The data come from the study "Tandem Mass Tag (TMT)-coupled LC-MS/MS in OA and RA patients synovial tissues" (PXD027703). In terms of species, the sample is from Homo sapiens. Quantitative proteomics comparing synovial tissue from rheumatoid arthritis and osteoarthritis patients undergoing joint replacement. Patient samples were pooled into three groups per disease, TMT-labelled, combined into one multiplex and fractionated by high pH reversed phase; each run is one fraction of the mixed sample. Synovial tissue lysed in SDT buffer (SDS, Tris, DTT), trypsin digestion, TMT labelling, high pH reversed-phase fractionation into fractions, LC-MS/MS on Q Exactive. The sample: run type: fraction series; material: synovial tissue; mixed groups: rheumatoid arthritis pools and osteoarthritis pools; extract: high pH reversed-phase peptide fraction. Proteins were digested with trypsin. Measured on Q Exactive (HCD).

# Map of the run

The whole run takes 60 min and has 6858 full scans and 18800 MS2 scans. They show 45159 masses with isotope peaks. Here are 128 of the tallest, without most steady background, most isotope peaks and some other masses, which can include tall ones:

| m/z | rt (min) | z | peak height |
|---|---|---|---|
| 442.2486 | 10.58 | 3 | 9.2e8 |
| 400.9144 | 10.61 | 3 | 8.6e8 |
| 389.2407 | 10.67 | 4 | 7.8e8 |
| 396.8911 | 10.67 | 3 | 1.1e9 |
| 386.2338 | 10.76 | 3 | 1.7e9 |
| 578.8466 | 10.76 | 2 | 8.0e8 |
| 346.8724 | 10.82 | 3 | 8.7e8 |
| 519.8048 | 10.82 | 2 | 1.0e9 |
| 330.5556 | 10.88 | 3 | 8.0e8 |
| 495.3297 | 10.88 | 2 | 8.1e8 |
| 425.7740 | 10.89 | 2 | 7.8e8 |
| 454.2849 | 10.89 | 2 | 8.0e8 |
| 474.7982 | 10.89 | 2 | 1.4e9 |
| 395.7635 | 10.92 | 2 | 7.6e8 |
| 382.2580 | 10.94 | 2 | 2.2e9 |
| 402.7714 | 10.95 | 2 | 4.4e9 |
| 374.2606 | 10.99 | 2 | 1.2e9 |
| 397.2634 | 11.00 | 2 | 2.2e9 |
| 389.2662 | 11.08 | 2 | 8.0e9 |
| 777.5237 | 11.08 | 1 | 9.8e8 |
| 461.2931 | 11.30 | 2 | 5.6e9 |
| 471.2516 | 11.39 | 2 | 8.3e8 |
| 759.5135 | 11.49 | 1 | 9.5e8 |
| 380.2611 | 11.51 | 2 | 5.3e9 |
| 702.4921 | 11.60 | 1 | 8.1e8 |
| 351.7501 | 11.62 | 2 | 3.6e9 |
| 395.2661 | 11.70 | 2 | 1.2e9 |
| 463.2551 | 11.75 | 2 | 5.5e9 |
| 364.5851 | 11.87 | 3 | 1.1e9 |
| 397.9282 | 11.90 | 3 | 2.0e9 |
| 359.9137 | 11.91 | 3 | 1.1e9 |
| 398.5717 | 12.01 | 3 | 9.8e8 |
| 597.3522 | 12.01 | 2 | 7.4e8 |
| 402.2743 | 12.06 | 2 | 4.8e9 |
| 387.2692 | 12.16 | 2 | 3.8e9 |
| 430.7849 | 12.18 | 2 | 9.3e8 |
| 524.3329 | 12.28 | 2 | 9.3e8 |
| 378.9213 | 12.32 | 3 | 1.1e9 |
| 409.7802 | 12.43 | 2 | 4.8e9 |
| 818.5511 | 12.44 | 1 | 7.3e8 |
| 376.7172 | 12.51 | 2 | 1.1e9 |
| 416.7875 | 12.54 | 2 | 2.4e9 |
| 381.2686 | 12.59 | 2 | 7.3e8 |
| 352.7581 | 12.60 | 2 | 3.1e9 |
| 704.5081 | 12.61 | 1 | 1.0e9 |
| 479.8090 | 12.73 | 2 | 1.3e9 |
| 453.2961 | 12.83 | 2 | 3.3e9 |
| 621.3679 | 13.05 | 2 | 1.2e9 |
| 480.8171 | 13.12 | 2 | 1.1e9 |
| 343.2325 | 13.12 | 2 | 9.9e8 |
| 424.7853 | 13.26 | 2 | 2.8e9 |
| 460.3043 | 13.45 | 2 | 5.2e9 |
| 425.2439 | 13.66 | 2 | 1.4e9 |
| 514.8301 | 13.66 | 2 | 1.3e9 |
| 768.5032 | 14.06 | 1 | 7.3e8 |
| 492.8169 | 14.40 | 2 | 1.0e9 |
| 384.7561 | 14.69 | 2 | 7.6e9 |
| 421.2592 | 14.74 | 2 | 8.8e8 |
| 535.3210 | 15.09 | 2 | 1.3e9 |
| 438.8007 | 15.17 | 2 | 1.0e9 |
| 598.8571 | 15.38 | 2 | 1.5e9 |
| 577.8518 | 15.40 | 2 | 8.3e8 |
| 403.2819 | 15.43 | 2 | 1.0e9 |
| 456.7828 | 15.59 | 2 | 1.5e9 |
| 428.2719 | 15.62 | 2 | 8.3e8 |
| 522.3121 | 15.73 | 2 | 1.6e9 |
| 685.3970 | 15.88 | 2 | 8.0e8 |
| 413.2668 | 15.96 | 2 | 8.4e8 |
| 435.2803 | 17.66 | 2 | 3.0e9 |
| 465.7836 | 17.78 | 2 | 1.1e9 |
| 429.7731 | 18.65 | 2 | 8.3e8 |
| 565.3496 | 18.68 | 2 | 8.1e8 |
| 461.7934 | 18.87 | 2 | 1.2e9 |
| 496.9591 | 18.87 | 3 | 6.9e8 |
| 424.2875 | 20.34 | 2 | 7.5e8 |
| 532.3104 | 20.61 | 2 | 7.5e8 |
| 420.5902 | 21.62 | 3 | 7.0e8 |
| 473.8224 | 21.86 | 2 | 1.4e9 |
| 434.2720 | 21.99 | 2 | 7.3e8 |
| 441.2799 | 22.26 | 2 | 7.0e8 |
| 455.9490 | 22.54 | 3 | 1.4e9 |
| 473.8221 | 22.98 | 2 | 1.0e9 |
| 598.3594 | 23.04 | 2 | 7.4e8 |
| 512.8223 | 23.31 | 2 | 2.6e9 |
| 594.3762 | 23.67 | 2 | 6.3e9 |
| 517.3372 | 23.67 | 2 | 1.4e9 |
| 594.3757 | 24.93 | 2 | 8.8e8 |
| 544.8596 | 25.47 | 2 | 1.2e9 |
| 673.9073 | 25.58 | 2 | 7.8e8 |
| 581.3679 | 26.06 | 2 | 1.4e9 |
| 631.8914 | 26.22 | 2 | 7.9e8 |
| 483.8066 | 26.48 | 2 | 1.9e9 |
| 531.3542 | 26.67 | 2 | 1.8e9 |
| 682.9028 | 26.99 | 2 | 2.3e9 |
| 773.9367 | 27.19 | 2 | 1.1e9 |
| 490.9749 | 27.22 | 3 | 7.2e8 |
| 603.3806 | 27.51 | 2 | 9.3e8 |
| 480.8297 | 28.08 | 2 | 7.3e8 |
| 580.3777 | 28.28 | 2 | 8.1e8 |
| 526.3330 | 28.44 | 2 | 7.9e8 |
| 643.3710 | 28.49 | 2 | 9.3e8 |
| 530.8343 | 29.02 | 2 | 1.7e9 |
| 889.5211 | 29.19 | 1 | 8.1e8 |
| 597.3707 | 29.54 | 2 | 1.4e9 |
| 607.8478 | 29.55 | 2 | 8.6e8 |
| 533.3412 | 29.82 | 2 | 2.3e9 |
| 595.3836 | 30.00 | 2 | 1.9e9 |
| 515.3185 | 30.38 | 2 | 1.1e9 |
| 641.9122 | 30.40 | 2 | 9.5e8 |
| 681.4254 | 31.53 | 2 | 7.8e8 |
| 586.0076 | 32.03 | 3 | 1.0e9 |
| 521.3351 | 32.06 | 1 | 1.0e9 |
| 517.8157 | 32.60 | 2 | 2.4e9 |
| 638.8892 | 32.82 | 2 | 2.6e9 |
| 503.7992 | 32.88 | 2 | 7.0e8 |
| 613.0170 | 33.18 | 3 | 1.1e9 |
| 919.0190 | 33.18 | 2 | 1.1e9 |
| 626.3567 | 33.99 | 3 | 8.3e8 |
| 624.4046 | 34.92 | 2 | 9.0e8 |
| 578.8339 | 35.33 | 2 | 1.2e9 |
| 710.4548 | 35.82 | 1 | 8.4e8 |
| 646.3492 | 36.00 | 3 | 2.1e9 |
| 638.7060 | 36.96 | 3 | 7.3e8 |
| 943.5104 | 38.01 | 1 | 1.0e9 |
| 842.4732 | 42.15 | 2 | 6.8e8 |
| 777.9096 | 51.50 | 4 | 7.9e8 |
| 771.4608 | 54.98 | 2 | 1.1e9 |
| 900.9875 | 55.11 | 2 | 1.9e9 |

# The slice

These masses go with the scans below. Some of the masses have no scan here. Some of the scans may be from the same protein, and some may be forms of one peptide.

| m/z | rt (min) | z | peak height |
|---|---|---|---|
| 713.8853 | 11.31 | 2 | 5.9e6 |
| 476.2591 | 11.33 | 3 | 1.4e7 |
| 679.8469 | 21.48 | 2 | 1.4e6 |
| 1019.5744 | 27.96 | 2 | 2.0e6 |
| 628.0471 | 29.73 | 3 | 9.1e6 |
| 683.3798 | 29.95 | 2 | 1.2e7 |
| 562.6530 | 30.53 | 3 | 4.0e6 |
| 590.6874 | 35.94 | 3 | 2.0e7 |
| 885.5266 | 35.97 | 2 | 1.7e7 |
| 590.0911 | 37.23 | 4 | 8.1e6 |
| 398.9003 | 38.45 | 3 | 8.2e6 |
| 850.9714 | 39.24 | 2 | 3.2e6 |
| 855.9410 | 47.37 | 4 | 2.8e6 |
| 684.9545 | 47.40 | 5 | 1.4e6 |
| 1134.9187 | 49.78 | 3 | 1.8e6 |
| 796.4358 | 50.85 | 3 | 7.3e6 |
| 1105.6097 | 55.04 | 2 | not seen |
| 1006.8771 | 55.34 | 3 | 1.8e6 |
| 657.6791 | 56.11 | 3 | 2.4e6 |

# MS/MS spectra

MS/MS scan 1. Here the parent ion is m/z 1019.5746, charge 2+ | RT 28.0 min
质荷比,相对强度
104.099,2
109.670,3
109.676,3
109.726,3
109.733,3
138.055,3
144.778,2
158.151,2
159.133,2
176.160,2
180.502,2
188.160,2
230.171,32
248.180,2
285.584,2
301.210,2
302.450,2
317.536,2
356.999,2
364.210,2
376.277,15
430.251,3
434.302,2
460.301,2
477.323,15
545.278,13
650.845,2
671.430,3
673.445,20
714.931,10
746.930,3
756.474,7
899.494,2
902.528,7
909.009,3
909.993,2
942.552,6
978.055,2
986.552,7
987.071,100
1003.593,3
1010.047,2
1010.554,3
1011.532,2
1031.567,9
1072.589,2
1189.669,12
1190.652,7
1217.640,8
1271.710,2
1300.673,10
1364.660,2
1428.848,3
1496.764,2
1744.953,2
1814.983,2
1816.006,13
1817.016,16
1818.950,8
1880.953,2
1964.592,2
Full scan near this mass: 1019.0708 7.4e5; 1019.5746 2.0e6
Possible identities: {"[TMT6plex]-AEDK[TMT6plex]EWM[Oxidation]PVTK[TMT6plex] with an M+1 precursor": 0.99}
Source protein: Small ribosomal subunit protein uS5 (RPS2, P15880)
Explained peaks: 376.277 [y1], 477.323 [y2], 673.445 [y4], 746.930 [y8²⁺], 301.210 [b1], 430.251 [b2], 545.278 [b3], 902.528 [b4], 1031.567 [b5], 1217.640 [b6], 460.301 [y2-NH3], 714.931 [y8-CH4SO²⁺], 1189.669 [a6], 987.071 [parent-CH4SO²⁺], 1010.047 [parent-H2O²⁺], 1010.554 [parent-NH3²⁺], 230.171 [tag ion]

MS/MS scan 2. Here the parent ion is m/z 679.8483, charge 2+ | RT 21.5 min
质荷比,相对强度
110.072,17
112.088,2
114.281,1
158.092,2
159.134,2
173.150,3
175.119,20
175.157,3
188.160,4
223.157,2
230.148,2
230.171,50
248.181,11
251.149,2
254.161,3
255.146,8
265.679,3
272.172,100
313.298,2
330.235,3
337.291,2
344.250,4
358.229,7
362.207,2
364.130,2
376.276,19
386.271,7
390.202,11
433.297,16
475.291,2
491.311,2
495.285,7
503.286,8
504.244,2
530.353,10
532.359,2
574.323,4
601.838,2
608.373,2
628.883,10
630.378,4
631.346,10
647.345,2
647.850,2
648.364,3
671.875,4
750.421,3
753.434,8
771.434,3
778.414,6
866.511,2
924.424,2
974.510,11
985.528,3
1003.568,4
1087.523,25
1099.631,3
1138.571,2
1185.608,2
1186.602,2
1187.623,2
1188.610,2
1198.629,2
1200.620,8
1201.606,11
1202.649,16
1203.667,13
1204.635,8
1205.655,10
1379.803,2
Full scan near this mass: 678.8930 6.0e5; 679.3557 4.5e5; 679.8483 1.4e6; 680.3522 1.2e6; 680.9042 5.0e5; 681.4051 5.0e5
Possible identities: {"[TMT6plex]-C[Carbamidomethyl]IAGFHGDPR": 0.99}
Source protein: Laminin subunit beta-2 (LAMB2, P55268)
Explained peaks: 175.119 [y1], 272.172 [y2], 390.202 [b1], 503.286 [b2], 574.323 [b3], 631.346 [b4], 778.414 [b5], 1087.523 [b8], 158.092 [y1-NH3], 254.161 [y2-H2O], 255.146 [y2-NH3], 362.207 [a1], 475.291 [a2], 750.421 [a5], 110.072 [Imm-H], 112.088 [Imm-R-NH3], 230.171 [tag ion]

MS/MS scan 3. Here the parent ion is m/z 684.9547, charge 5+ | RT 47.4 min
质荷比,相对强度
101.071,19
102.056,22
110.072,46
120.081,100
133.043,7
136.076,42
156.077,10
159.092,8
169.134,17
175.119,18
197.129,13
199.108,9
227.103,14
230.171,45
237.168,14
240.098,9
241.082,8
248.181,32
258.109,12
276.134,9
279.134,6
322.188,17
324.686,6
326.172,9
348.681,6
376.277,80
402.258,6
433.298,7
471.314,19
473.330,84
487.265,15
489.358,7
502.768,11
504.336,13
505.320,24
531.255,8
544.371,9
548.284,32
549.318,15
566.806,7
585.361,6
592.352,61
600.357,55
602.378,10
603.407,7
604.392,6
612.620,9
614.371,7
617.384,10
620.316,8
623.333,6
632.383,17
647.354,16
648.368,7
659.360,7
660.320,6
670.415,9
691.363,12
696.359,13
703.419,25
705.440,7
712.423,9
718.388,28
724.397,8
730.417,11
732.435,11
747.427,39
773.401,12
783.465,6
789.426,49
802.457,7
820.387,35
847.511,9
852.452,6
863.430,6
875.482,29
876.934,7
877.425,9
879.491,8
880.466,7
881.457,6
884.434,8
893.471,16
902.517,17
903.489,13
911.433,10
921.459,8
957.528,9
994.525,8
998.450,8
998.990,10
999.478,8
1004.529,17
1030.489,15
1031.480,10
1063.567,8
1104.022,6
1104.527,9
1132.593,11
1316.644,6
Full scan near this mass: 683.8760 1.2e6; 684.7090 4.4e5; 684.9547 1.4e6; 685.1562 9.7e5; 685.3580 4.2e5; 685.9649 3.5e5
Possible identities: {"[TMT6plex]-ATFM[Oxidation]VGSYGPRPEEYEFLTPVEEAPK[TMT6plex] with an M+2 precursor": 0.90}
Source protein: Rho GDP-dissociation inhibitor 2 (ARHGDIB, P52566)
Explained peaks: 376.277 [y1], 473.330 [y2], 237.168 [y2²⁺], 544.371 [y3], 802.457 [y5], 402.258 [b2], 696.359 [b4], 852.452 [b6], 884.434 [b14²⁺], 1030.489 [b16²⁺], 1104.022 [b17²⁺], 875.482 [b7-CH4SO], 326.172 [int(PVE)], 102.056 [Imm-E], 120.081 [Imm-F], 136.076 [Imm-Y], 230.171 [tag ion], 1104.527 [b17²⁺+i]

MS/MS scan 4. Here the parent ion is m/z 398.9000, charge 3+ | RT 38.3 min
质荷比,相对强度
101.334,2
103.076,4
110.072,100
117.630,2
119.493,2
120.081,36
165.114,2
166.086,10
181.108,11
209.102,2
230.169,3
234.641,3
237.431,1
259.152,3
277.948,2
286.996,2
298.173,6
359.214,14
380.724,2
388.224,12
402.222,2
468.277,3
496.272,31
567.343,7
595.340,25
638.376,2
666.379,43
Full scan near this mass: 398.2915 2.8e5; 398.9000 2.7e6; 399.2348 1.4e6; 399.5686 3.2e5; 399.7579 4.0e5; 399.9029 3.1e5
Possible identities: {"[TMT6plex]-EHVQSRPL": 0.55}
Source protein: Keratin, type I cuticular Ha6 (KRT36, O76013) (or a close relative), a common contaminant, if the peptide is right
Explained peaks: 359.214 [b1], 496.272 [b2], 595.340 [b3], 298.173 [b3²⁺], 468.277 [a2], 567.343 [a3], 110.072 [Imm-H], 230.169 [tag ion]

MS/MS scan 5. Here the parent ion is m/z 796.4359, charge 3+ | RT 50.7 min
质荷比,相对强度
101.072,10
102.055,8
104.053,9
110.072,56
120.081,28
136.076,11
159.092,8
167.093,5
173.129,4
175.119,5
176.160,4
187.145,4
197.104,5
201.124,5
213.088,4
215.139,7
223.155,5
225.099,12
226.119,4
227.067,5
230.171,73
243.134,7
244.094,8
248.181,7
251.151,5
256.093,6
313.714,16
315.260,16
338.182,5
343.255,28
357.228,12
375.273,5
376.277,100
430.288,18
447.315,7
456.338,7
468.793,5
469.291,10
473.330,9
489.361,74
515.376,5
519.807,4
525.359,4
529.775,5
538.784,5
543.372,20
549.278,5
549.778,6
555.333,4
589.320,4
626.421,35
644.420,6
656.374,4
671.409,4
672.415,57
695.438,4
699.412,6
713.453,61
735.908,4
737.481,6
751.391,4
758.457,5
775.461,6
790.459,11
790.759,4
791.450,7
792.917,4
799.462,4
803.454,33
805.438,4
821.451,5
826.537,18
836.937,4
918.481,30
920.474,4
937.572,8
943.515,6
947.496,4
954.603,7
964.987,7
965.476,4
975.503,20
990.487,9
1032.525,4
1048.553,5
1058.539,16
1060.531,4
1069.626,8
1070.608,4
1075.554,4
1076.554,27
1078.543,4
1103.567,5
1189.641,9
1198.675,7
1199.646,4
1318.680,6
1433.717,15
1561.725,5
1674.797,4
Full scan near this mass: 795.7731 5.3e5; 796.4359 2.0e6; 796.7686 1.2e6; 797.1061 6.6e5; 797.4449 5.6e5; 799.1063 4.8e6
Possible identities: {"[TMT6plex]-ISIEMN[Deamidated]GTLEDQLSHLK[TMT6plex]": 0.99}
Source protein: Alpha-actinin-4 (ACTN4, O43707)
Explained peaks: 376.277 [y1], 489.361 [y2], 626.421 [y3], 313.714 [y3²⁺], 713.453 [y4], 357.228 [y4²⁺], 826.537 [y5], 954.603 [y6], 1069.626 [y7], 1198.675 [y8], 656.374 [y9²⁺], 343.255 [b1], 430.288 [b2], 543.372 [b3], 672.415 [b4], 803.454 [b5], 918.481 [b6], 975.503 [b7], 1076.554 [b8], 1189.641 [b9], 1318.680 [b10], 1433.717 [b11], 695.438 [y4-H2O], 937.572 [y6-NH3], 468.793 [y6-H2O²⁺], 469.291 [y6-NH3²⁺], 525.359 [b3-H2O], 1058.539 [b8-H2O], 315.260 [a1], 515.376 [a3], 644.420 [a4], 775.461 [a5], 1048.553 [a8], 790.759 [parent-NH3³⁺], 173.129 [int(SI-CO)], 187.145 [int(TL-CO)], 197.104 [int(SH-CO)], 201.124 [int(SI)], 215.139 [int(TL)], 223.155 [int(HL-CO)], 225.099 [int(SH)], 243.134 [int(IE)], 244.094 [int(DQ)], 251.151 [int(HL)], 338.182 [int(LSH)], 101.072 [Imm-Q], 102.055 [Imm-E], 104.053 [Imm-M], 110.072 [Imm-H], 230.171 [tag ion]

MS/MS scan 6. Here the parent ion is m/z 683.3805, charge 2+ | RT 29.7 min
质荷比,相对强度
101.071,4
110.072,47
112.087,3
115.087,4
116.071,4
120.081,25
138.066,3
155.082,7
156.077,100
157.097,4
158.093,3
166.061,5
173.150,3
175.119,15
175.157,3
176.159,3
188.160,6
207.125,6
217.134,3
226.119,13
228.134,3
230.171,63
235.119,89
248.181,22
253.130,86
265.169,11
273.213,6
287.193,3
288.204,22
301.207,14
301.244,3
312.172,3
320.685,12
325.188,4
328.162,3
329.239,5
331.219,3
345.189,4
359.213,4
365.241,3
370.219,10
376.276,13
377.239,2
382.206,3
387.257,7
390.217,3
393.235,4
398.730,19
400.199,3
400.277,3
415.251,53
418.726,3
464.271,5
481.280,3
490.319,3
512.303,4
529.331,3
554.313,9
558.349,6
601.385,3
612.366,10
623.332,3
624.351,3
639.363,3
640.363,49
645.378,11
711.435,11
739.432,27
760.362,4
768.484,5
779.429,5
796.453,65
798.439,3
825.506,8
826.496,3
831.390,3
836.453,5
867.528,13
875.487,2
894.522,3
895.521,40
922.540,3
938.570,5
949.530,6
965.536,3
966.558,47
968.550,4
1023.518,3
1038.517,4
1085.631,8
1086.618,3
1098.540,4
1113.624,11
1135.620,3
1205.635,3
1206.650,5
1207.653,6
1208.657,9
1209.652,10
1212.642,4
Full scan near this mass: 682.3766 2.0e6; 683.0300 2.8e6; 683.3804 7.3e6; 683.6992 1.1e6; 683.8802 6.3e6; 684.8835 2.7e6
Possible identities: {"[TMT6plex]-ANPQVGVAFPH": 0.99}
Source protein: X-ray repair cross-complementing protein 5 (XRCC5, P13010)
Explained peaks: 156.077 [y1], 253.130 [y2], 400.199 [y3], 301.207 [b1], 415.251 [b2], 512.303 [b3], 640.363 [b4], 739.432 [b5], 796.453 [b6], 895.521 [b7], 966.558 [b8], 1113.624 [b9], 138.066 [y1-H2O], 235.119 [y2-H2O], 623.332 [b4-NH3], 779.429 [b6-NH3], 949.530 [b8-NH3], 273.213 [a1], 387.257 [a2], 612.366 [a4], 711.435 [a5], 867.528 [a7], 938.570 [a8], 1085.631 [a9], 157.097 [int(VG)], 226.119 [int(PQ)], 228.134 [int(QV)], 325.188 [int(PQV)], 382.206 [int(PQVG)], 481.280 [int(PQVGV)], 101.071 [Imm-Q], 110.072 [Imm-H], 120.081 [Imm-F], 230.171 [tag ion]

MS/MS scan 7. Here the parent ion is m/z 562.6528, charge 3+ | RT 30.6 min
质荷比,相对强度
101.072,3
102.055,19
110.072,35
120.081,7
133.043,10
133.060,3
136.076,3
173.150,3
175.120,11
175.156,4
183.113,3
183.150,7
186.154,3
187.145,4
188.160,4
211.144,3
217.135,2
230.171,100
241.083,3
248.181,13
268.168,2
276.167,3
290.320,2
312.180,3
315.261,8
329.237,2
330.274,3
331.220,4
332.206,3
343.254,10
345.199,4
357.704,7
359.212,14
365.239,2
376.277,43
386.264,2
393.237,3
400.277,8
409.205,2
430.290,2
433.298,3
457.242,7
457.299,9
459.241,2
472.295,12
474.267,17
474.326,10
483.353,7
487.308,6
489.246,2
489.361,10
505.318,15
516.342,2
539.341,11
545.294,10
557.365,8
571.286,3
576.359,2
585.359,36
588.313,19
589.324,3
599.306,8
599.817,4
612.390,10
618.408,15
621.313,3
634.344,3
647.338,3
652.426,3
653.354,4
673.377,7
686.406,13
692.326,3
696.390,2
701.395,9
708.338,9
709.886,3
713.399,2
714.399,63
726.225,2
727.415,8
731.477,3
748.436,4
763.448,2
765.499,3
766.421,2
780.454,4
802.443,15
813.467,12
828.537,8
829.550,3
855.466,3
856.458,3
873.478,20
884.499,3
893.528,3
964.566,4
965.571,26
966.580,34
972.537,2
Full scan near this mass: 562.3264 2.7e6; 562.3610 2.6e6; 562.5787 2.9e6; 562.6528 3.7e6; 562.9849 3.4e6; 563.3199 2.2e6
Possible identities: {"[TMT6plex]-LGGQEVATLNPTTR": 0.99}
Source protein: Stabilin-1 (STAB1, Q9NY15)
Explained peaks: 175.120 [y1], 276.167 [y2], 474.267 [y4], 588.313 [y5], 701.395 [y6], 802.443 [y7], 873.478 [y8], 972.537 [y9], 343.254 [b1], 400.277 [b2], 457.299 [b3], 585.359 [b4], 714.399 [b5], 813.467 [b6], 884.499 [b7], 457.242 [y4-NH3], 571.286 [y5-NH3], 855.466 [y8-H2O], 856.458 [y8-NH3], 696.390 [b5-H2O], 315.261 [a1], 557.365 [a4], 686.406 [a5], 101.072 [Imm-Q], 102.055 [Imm-E], 230.171 [tag ion]

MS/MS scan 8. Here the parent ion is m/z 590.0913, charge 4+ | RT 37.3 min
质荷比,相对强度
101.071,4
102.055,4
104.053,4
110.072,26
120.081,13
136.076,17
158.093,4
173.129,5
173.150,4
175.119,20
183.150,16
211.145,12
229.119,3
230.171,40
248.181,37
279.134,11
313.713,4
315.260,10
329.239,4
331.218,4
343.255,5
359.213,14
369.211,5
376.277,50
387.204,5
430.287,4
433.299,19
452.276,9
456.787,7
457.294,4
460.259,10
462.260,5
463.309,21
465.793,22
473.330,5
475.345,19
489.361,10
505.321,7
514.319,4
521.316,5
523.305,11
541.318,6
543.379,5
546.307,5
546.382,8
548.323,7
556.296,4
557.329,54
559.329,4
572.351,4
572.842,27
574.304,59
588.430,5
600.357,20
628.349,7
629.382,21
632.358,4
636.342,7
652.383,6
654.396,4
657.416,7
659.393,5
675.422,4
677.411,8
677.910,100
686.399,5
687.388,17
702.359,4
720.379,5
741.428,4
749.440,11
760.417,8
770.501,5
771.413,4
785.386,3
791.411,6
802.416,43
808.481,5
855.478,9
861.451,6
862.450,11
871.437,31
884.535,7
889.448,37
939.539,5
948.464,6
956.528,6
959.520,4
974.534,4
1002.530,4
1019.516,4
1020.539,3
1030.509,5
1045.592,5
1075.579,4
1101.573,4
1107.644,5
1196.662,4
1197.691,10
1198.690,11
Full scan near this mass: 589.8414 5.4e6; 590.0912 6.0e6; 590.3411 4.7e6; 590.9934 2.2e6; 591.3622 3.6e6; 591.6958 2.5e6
Possible identities: unidentified

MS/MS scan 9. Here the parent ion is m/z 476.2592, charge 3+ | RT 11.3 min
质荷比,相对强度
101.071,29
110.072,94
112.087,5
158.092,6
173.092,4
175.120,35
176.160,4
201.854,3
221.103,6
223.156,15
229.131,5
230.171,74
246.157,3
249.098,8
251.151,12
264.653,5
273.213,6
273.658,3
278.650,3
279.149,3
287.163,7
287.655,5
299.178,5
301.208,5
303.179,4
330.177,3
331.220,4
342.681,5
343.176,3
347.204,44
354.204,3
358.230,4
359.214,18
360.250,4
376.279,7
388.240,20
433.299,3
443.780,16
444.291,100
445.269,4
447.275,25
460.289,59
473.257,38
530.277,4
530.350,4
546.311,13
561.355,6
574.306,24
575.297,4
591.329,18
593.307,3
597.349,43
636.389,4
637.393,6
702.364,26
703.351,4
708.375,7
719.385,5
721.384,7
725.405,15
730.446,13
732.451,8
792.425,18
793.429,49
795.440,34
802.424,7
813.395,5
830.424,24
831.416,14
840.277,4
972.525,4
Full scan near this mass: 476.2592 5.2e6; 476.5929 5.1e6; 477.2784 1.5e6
Possible identities: {"[TMT6plex]-ENTQQHITAR": 0.99}
Source protein: Cathepsin G (CTSG, P08311)
Explained peaks: 175.120 [y1], 246.157 [y2], 347.204 [y3], 460.289 [y4], 597.349 [y5], 299.178 [y5²⁺], 725.405 [y6], 359.214 [b1], 473.257 [b2], 574.306 [b3], 702.364 [b4], 830.424 [b5], 158.092 [y1-NH3], 229.131 [y2-NH3], 330.177 [y3-NH3], 708.375 [y6-NH3], 354.204 [y6-H2O²⁺], 813.395 [b5-NH3], 331.220 [a1], 546.311 [a3], 802.424 [a5], 173.092 [int(TA)], 223.156 [int(HI-CO)], 251.151 [int(HI)], 101.071 [Imm-Q], 110.072 [Imm-H], 112.087 [Imm-R-NH3], 230.171 [tag ion]

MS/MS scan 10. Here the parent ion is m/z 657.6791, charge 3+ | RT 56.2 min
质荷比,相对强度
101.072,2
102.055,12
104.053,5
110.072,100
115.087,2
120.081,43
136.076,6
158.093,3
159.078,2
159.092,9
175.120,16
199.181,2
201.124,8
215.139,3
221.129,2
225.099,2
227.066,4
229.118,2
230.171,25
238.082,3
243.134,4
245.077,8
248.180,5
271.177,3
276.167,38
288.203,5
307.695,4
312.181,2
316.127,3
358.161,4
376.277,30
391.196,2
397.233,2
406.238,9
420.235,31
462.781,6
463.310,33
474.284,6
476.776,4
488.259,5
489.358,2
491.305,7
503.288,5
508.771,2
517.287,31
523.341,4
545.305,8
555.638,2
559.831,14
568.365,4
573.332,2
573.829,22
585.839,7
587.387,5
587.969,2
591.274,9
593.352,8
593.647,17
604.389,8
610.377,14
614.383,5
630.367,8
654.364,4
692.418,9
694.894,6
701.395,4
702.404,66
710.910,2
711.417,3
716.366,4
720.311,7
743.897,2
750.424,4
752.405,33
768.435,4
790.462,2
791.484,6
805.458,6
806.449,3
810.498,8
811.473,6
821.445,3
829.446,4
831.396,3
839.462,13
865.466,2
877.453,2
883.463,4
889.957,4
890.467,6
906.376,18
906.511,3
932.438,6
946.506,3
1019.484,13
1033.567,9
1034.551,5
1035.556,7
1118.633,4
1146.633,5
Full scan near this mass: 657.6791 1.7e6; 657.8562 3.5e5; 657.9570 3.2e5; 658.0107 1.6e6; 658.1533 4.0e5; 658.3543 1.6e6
Possible identities: {"[TMT6plex]-PFLDHLIWEAEDTR": 0.99}
Source protein: Laminin subunit beta-2 (LAMB2, P55268)
Explained peaks: 175.120 [y1], 276.167 [y2], 391.196 [y3], 591.274 [y5], 720.311 [y6], 1019.484 [y8], 702.404 [b4], 839.462 [b5], 420.235 [b5²⁺], 476.776 [b6²⁺], 158.093 [y1-NH3], 821.445 [b5-H2O], 889.957 [b13-H2O²⁺], 811.473 [a5], 102.055 [Imm-E], 110.072 [Imm-H], 120.081 [Imm-F], 159.092 [Imm-W], 230.171 [tag ion], 890.467 [b13-H2O²⁺+i]

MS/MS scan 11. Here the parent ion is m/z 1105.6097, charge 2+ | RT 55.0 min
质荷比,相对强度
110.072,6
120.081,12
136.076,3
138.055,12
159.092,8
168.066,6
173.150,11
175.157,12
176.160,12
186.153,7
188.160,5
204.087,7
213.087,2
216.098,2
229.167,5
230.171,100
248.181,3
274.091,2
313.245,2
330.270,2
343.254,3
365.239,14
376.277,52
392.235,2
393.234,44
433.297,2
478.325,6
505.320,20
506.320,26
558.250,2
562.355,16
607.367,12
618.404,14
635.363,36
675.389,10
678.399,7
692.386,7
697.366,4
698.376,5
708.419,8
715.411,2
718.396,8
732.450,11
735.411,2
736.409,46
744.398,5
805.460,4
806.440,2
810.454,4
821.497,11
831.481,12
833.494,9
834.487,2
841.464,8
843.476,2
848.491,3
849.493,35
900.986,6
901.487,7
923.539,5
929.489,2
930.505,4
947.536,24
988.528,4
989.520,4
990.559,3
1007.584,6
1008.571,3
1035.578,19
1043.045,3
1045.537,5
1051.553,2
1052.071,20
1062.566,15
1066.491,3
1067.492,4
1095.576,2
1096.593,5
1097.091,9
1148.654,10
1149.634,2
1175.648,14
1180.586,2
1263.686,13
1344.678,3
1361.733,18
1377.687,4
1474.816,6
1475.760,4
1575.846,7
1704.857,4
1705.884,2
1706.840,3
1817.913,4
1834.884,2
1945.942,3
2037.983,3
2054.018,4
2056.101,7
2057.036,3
Possible identities: {"[TMT6plex]-YLETLWLDNTNLEK[TMT6plex]": 0.99}
Source protein: Chondroadherin (CHAD, O15335)
Explained peaks: 376.277 [y1], 505.320 [y2], 618.404 [y3], 732.450 [y4], 833.494 [y5], 947.536 [y6], 1062.566 [y7], 1175.648 [y8], 1361.733 [y9], 1474.816 [y10], 1575.846 [y11], 393.234 [b1], 506.320 [b2], 635.363 [b3], 736.409 [b4], 849.493 [b5], 1035.578 [b6], 1148.654 [b7], 1263.686 [b8], 930.505 [y6-NH3], 1045.537 [y7-NH3], 900.986 [y13-NH3²⁺], 718.396 [b4-H2O], 831.481 [b5-H2O], 1817.913 [b13-NH3], 365.239 [a1], 478.325 [a2], 607.367 [a3], 708.419 [a4], 821.497 [a5], 1007.584 [a6], 1097.091 [parent-NH3²⁺], 216.098 [int(NT)], 136.076 [Imm-Y], 159.092 [Imm-W], 230.171 [tag ion], 901.487 [y13-NH3²⁺+i]

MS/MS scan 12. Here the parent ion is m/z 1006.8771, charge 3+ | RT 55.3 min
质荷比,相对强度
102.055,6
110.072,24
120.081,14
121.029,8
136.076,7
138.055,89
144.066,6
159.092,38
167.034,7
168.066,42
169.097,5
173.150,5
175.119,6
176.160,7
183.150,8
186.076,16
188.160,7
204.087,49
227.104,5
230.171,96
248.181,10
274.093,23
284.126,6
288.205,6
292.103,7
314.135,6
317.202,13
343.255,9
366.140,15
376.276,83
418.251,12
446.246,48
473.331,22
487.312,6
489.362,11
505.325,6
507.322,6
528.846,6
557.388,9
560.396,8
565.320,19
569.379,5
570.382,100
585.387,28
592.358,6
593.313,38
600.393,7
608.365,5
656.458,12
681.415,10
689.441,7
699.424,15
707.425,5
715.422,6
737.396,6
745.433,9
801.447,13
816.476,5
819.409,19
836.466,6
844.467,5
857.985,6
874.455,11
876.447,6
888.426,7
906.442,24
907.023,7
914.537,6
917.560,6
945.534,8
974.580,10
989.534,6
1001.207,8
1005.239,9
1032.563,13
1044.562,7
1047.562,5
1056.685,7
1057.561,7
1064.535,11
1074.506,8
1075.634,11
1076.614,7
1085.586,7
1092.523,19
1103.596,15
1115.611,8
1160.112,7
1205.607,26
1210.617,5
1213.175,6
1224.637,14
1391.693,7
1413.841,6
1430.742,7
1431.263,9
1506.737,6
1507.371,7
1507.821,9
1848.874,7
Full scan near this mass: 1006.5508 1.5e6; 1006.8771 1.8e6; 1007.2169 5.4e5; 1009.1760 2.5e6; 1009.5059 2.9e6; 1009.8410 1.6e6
Possible identities: {"[TMT6plex]-LTLVC[Carbamidomethyl]ESAPGPITM[Oxidation]DLTGDLEALK[TMT6plex]": 0.98}
Source protein: Rho GDP-dissociation inhibitor 2 (ARHGDIB, P52566)
Explained peaks: 376.276 [y1], 489.362 [y2], 560.396 [y3], 689.441 [y4], 917.560 [y6], 974.580 [y7], 1075.634 [y8], 343.255 [b1], 557.388 [b3], 656.458 [b4], 816.476 [b5], 945.534 [b6], 1032.563 [b7], 1103.596 [b8], 1085.586 [b8-H2O], 1001.207 [parent-NH3³⁺], 102.055 [Imm-E], 230.171 [tag ion]
Further peaks fit a co-eluting peptide: [TMT6plex]-SEFPESWLWNVEDLK[TMT6plex]EPPK[TMT6plex], charge 3, m/z 1006.55; its peaks: 446.246 [b2], 473.331 [y2], 570.382 [y3], 593.313 [b3], 699.424 [y4], 819.409 [b5], 906.442 [b6], 1056.685 [y5], 1092.523 [b7], 1205.607 [b8], 1391.693 [b9], 1413.841 [y8], 1848.874 [b13]

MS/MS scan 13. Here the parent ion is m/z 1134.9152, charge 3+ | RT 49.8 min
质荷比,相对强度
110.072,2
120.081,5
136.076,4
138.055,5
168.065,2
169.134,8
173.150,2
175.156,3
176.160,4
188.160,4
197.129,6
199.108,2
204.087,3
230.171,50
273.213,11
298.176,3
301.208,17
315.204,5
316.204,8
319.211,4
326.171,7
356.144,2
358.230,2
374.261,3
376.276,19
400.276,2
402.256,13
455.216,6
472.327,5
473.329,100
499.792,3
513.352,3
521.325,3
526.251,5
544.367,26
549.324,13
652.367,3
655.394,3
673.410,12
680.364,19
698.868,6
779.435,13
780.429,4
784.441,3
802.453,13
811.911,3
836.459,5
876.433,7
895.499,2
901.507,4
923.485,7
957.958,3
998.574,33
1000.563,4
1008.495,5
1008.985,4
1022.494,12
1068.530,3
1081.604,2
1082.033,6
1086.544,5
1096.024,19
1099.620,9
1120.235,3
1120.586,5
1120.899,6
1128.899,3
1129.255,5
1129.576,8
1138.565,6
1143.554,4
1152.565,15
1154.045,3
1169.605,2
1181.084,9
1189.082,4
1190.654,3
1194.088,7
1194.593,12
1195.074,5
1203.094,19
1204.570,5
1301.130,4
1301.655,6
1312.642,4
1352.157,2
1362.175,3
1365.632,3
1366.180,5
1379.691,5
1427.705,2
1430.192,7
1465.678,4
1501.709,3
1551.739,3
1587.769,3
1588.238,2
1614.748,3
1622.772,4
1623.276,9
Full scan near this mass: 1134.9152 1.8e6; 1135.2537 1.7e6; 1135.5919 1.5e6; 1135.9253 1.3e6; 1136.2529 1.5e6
Possible identities: {"[TMT6plex]-ATFMVGSYGPRPEEYEFLTPVEEAPK[TMT6plex]": 0.99}
Source protein: Rho GDP-dissociation inhibitor 2 (ARHGDIB, P52566)
Explained peaks: 376.276 [y1], 473.329 [y2], 544.367 [y3], 673.410 [y4], 802.453 [y5], 901.507 [y6], 998.574 [y7], 499.792 [y7²⁺], 1099.620 [y8], 1312.642 [y21²⁺], 1362.175 [y22²⁺], 1427.705 [y23²⁺], 301.208 [b1], 402.256 [b2], 549.324 [b3], 680.364 [b4], 779.435 [b5], 836.459 [b6], 923.485 [b7], 1086.544 [b8], 1143.554 [b9], 698.868 [b11²⁺], 811.911 [b13²⁺], 876.433 [b14²⁺], 957.958 [b15²⁺], 1022.494 [b16²⁺], 1096.024 [b17²⁺], 1152.565 [b18²⁺], 1203.094 [b19²⁺], 1301.130 [b21²⁺], 1430.192 [b23²⁺], 655.394 [y4-H2O], 784.441 [y5-H2O], 1081.604 [y8-H2O], 1068.530 [b8-H2O], 1379.691 [b11-NH3], 1194.088 [b19-H2O²⁺], 1194.593 [b19-NH3²⁺], 273.213 [a1], 374.261 [a2], 521.325 [a3], 652.367 [a4], 1128.899 [parent-H2O³⁺], 1129.255 [parent-NH3³⁺], 169.134 [int(PV-CO)], 197.129 [int(PV)], 199.108 [int(TP)], 298.176 [int(TPV)], 326.171 [int(PVE)], 356.144 [int(PEE)], 455.216 [int(PVEE)], 526.251 [int(PVEEA)], 120.081 [Imm-F], 136.076 [Imm-Y], 230.171 [tag ion]

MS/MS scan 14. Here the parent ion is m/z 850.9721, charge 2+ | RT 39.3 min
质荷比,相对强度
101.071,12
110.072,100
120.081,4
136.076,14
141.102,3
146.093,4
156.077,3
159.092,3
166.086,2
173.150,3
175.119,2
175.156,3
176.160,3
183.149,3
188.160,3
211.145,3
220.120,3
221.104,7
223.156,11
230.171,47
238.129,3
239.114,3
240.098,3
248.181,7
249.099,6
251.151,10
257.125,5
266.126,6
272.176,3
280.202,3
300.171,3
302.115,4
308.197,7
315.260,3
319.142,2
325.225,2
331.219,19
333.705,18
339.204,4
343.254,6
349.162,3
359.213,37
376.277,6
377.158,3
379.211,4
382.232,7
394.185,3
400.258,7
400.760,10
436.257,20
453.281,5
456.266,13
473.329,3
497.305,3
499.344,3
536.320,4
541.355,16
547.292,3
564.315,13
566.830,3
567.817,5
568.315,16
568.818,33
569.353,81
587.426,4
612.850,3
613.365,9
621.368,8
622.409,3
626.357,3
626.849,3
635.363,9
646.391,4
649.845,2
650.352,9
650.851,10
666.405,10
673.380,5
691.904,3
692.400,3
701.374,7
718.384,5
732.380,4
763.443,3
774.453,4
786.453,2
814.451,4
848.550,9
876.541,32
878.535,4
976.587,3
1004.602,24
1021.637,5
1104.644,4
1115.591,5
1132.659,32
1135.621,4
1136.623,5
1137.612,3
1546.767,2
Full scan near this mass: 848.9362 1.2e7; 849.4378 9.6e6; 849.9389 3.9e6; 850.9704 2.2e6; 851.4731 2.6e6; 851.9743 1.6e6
Possible identities: {"[TMT6plex]-EPLPPIQQHIWN": 0.99}
Source protein: X-ray repair cross-complementing protein 5 (XRCC5, P13010)
Explained peaks: 319.142 [y2], 359.213 [b1], 456.266 [b2], 569.353 [b3], 666.405 [b4], 876.541 [b6], 1004.602 [b7], 1132.659 [b8], 635.363 [b9²⁺], 691.904 [b10²⁺], 302.115 [y2-NH3], 626.357 [b9-H2O²⁺], 626.849 [b9-NH3²⁺], 331.219 [a1], 541.355 [a3], 848.550 [a6], 183.149 [int(PL-CO)], 211.145 [int(PL)], 223.156 [int(HI-CO)], 238.129 [int(QH-CO)], 251.151 [int(HI)], 257.125 [int(QQ)], 266.126 [int(QH)], 272.176 [int(IW-CO)], 300.171 [int(IW)], 308.197 [int(PLP)], 339.204 [int(PIQ)], 379.211 [int(QHI)], 394.185 [int(QQH)], 436.257 [int(PPIQ)], 564.315 [int(PPIQQ)], 646.391 [int(PLPPIQ)], 701.374 [int(PPIQQH)], 101.071 [Imm-Q], 110.072 [Imm-H], 159.092 [Imm-W], 230.171 [tag ion], 692.400 [b10²⁺+i]

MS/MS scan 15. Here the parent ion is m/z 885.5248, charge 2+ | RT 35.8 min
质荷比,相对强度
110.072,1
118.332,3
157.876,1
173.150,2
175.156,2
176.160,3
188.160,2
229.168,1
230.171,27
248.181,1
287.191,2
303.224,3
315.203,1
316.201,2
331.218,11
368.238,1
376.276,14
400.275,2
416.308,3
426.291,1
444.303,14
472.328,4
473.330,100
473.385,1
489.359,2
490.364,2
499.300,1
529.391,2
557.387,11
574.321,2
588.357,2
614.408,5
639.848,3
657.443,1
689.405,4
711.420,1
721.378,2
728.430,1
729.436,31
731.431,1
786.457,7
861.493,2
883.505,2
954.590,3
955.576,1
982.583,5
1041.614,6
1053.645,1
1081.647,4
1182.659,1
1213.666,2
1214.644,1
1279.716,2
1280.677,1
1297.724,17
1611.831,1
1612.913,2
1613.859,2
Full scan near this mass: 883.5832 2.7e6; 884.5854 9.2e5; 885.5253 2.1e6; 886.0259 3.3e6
Possible identities: {"[TMT6plex]-TLLGDGPVVTDPK[TMT6plex]": 0.99}
Source protein: Rho GDP-dissociation inhibitor 2 (ARHGDIB, P52566)
Explained peaks: 376.276 [y1], 473.330 [y2], 588.357 [y3], 689.405 [y4], 1041.614 [y8], 1213.666 [y10], 331.218 [b1], 444.303 [b2], 557.387 [b3], 614.408 [b4], 729.436 [b5], 786.457 [b6], 883.505 [b7], 982.583 [b8], 1081.647 [b9], 1297.724 [b11], 426.291 [b2-H2O], 711.420 [b5-H2O], 1279.716 [b11-H2O], 303.224 [a1], 416.308 [a2], 529.391 [a3], 954.590 [a8], 230.171 [tag ion]

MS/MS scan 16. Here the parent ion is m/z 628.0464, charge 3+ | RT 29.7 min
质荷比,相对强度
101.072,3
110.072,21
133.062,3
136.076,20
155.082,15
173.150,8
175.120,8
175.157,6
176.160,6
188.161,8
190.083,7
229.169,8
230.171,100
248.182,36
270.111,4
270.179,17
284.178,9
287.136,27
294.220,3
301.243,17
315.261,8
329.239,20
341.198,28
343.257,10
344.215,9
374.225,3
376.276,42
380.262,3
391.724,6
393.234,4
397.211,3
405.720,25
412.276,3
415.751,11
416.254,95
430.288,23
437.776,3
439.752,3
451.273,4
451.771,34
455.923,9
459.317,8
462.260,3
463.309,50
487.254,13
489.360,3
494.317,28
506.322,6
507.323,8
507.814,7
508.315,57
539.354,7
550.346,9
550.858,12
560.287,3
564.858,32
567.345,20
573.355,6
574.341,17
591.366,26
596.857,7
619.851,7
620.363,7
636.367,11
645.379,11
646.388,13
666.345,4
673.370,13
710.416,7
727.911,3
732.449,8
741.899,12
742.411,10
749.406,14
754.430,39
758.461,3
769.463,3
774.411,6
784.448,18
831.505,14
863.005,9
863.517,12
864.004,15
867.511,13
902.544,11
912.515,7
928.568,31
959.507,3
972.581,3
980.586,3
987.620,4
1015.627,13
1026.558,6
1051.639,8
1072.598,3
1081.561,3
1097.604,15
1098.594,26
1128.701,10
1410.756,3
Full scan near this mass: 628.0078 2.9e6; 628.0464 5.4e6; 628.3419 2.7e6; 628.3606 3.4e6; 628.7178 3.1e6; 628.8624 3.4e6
Possible identities: {"[TMT6plex]-K[TMT6plex]EDALLYQSK[TMT6plex]": 0.99}
Source protein: Emerin (EMD, P50402)
Explained peaks: 376.276 [y1], 463.309 [y2], 591.366 [y3], 754.430 [y4], 867.511 [y5], 980.586 [y6], 1051.639 [y7], 294.220 [b1²⁺], 831.505 [b3], 416.254 [b3²⁺], 902.544 [b4], 451.771 [b4²⁺], 1015.627 [b5], 508.315 [b5²⁺], 1128.701 [b6], 564.858 [b6²⁺], 646.388 [b7²⁺], 710.416 [b8²⁺], 573.355 [y3-H2O], 574.341 [y3-NH3], 987.620 [a5], 101.072 [Imm-Q], 136.076 [Imm-Y], 230.171 [tag ion]

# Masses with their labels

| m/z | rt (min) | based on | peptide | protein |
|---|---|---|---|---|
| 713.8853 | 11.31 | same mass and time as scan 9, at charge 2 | [TMT6plex]-ENTQQHITAR | CTSG |
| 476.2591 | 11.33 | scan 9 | [TMT6plex]-ENTQQHITAR | CTSG |
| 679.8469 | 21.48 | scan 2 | [TMT6plex]-C[Carbamidomethyl]IAGFHGDPR | LAMB2 |
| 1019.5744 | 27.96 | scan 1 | [TMT6plex]-AEDK[TMT6plex]EWM[Oxidation]PVTK[TMT6plex] with an M+1 precursor | RPS2 |
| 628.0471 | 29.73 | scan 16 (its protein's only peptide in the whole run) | [TMT6plex]-K[TMT6plex]EDALLYQSK[TMT6plex] | EMD (rests on one peptide) |
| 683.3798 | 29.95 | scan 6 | [TMT6plex]-ANPQVGVAFPH | XRCC5 |
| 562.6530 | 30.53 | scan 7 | [TMT6plex]-LGGQEVATLNPTTR | STAB1 |
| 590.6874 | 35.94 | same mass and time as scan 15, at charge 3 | [TMT6plex]-TLLGDGPVVTDPK[TMT6plex] | ARHGDIB |
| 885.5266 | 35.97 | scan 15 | [TMT6plex]-TLLGDGPVVTDPK[TMT6plex] | ARHGDIB |
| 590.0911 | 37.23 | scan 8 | not assigned | - |
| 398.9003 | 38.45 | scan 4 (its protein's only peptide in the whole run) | [TMT6plex]-EHVQSRPL (uncertain) | KRT36 (or a close relative), a contaminant, if the peptide is right (rests on one peptide) |
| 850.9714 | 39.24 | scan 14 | [TMT6plex]-EPLPPIQQHIWN | XRCC5 |
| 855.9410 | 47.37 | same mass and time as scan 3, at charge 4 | [TMT6plex]-ATFM[Oxidation]VGSYGPRPEEYEFLTPVEEAPK[TMT6plex] with an M+2 precursor | ARHGDIB |
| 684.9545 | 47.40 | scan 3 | [TMT6plex]-ATFM[Oxidation]VGSYGPRPEEYEFLTPVEEAPK[TMT6plex] with an M+2 precursor | ARHGDIB |
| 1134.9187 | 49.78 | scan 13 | [TMT6plex]-ATFMVGSYGPRPEEYEFLTPVEEAPK[TMT6plex] | ARHGDIB |
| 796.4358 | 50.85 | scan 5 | [TMT6plex]-ISIEMN[Deamidated]GTLEDQLSHLK[TMT6plex] | ACTN4 |
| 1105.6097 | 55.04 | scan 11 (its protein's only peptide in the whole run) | [TMT6plex]-YLETLWLDNTNLEK[TMT6plex] | CHAD (rests on one peptide) |
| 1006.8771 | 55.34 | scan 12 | [TMT6plex]-LTLVC[Carbamidomethyl]ESAPGPITM[Oxidation]DLTGDLEALK[TMT6plex] | ARHGDIB |
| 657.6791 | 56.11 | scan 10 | [TMT6plex]-PFLDHLIWEAEDTR | LAMB2 |

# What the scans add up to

- Scans 2 and 10: 2 peptides of Laminin subunit beta-2 (LAMB2, P55268). These scans cover residues 562-575 and 908-917 of its 1798 residues.
- Scans 3, 12, 13 and 15: 3 peptides of Rho GDP-dissociation inhibitor 2 (ARHGDIB, P52566). These scans cover residues 51-63, 72-95 and 139-164 of its 201 residues.
- Scans 6 and 14: 2 peptides of X-ray repair cross-complementing protein 5 (XRCC5, P13010). These scans cover residues 401-411 and 503-514 of its 732 residues.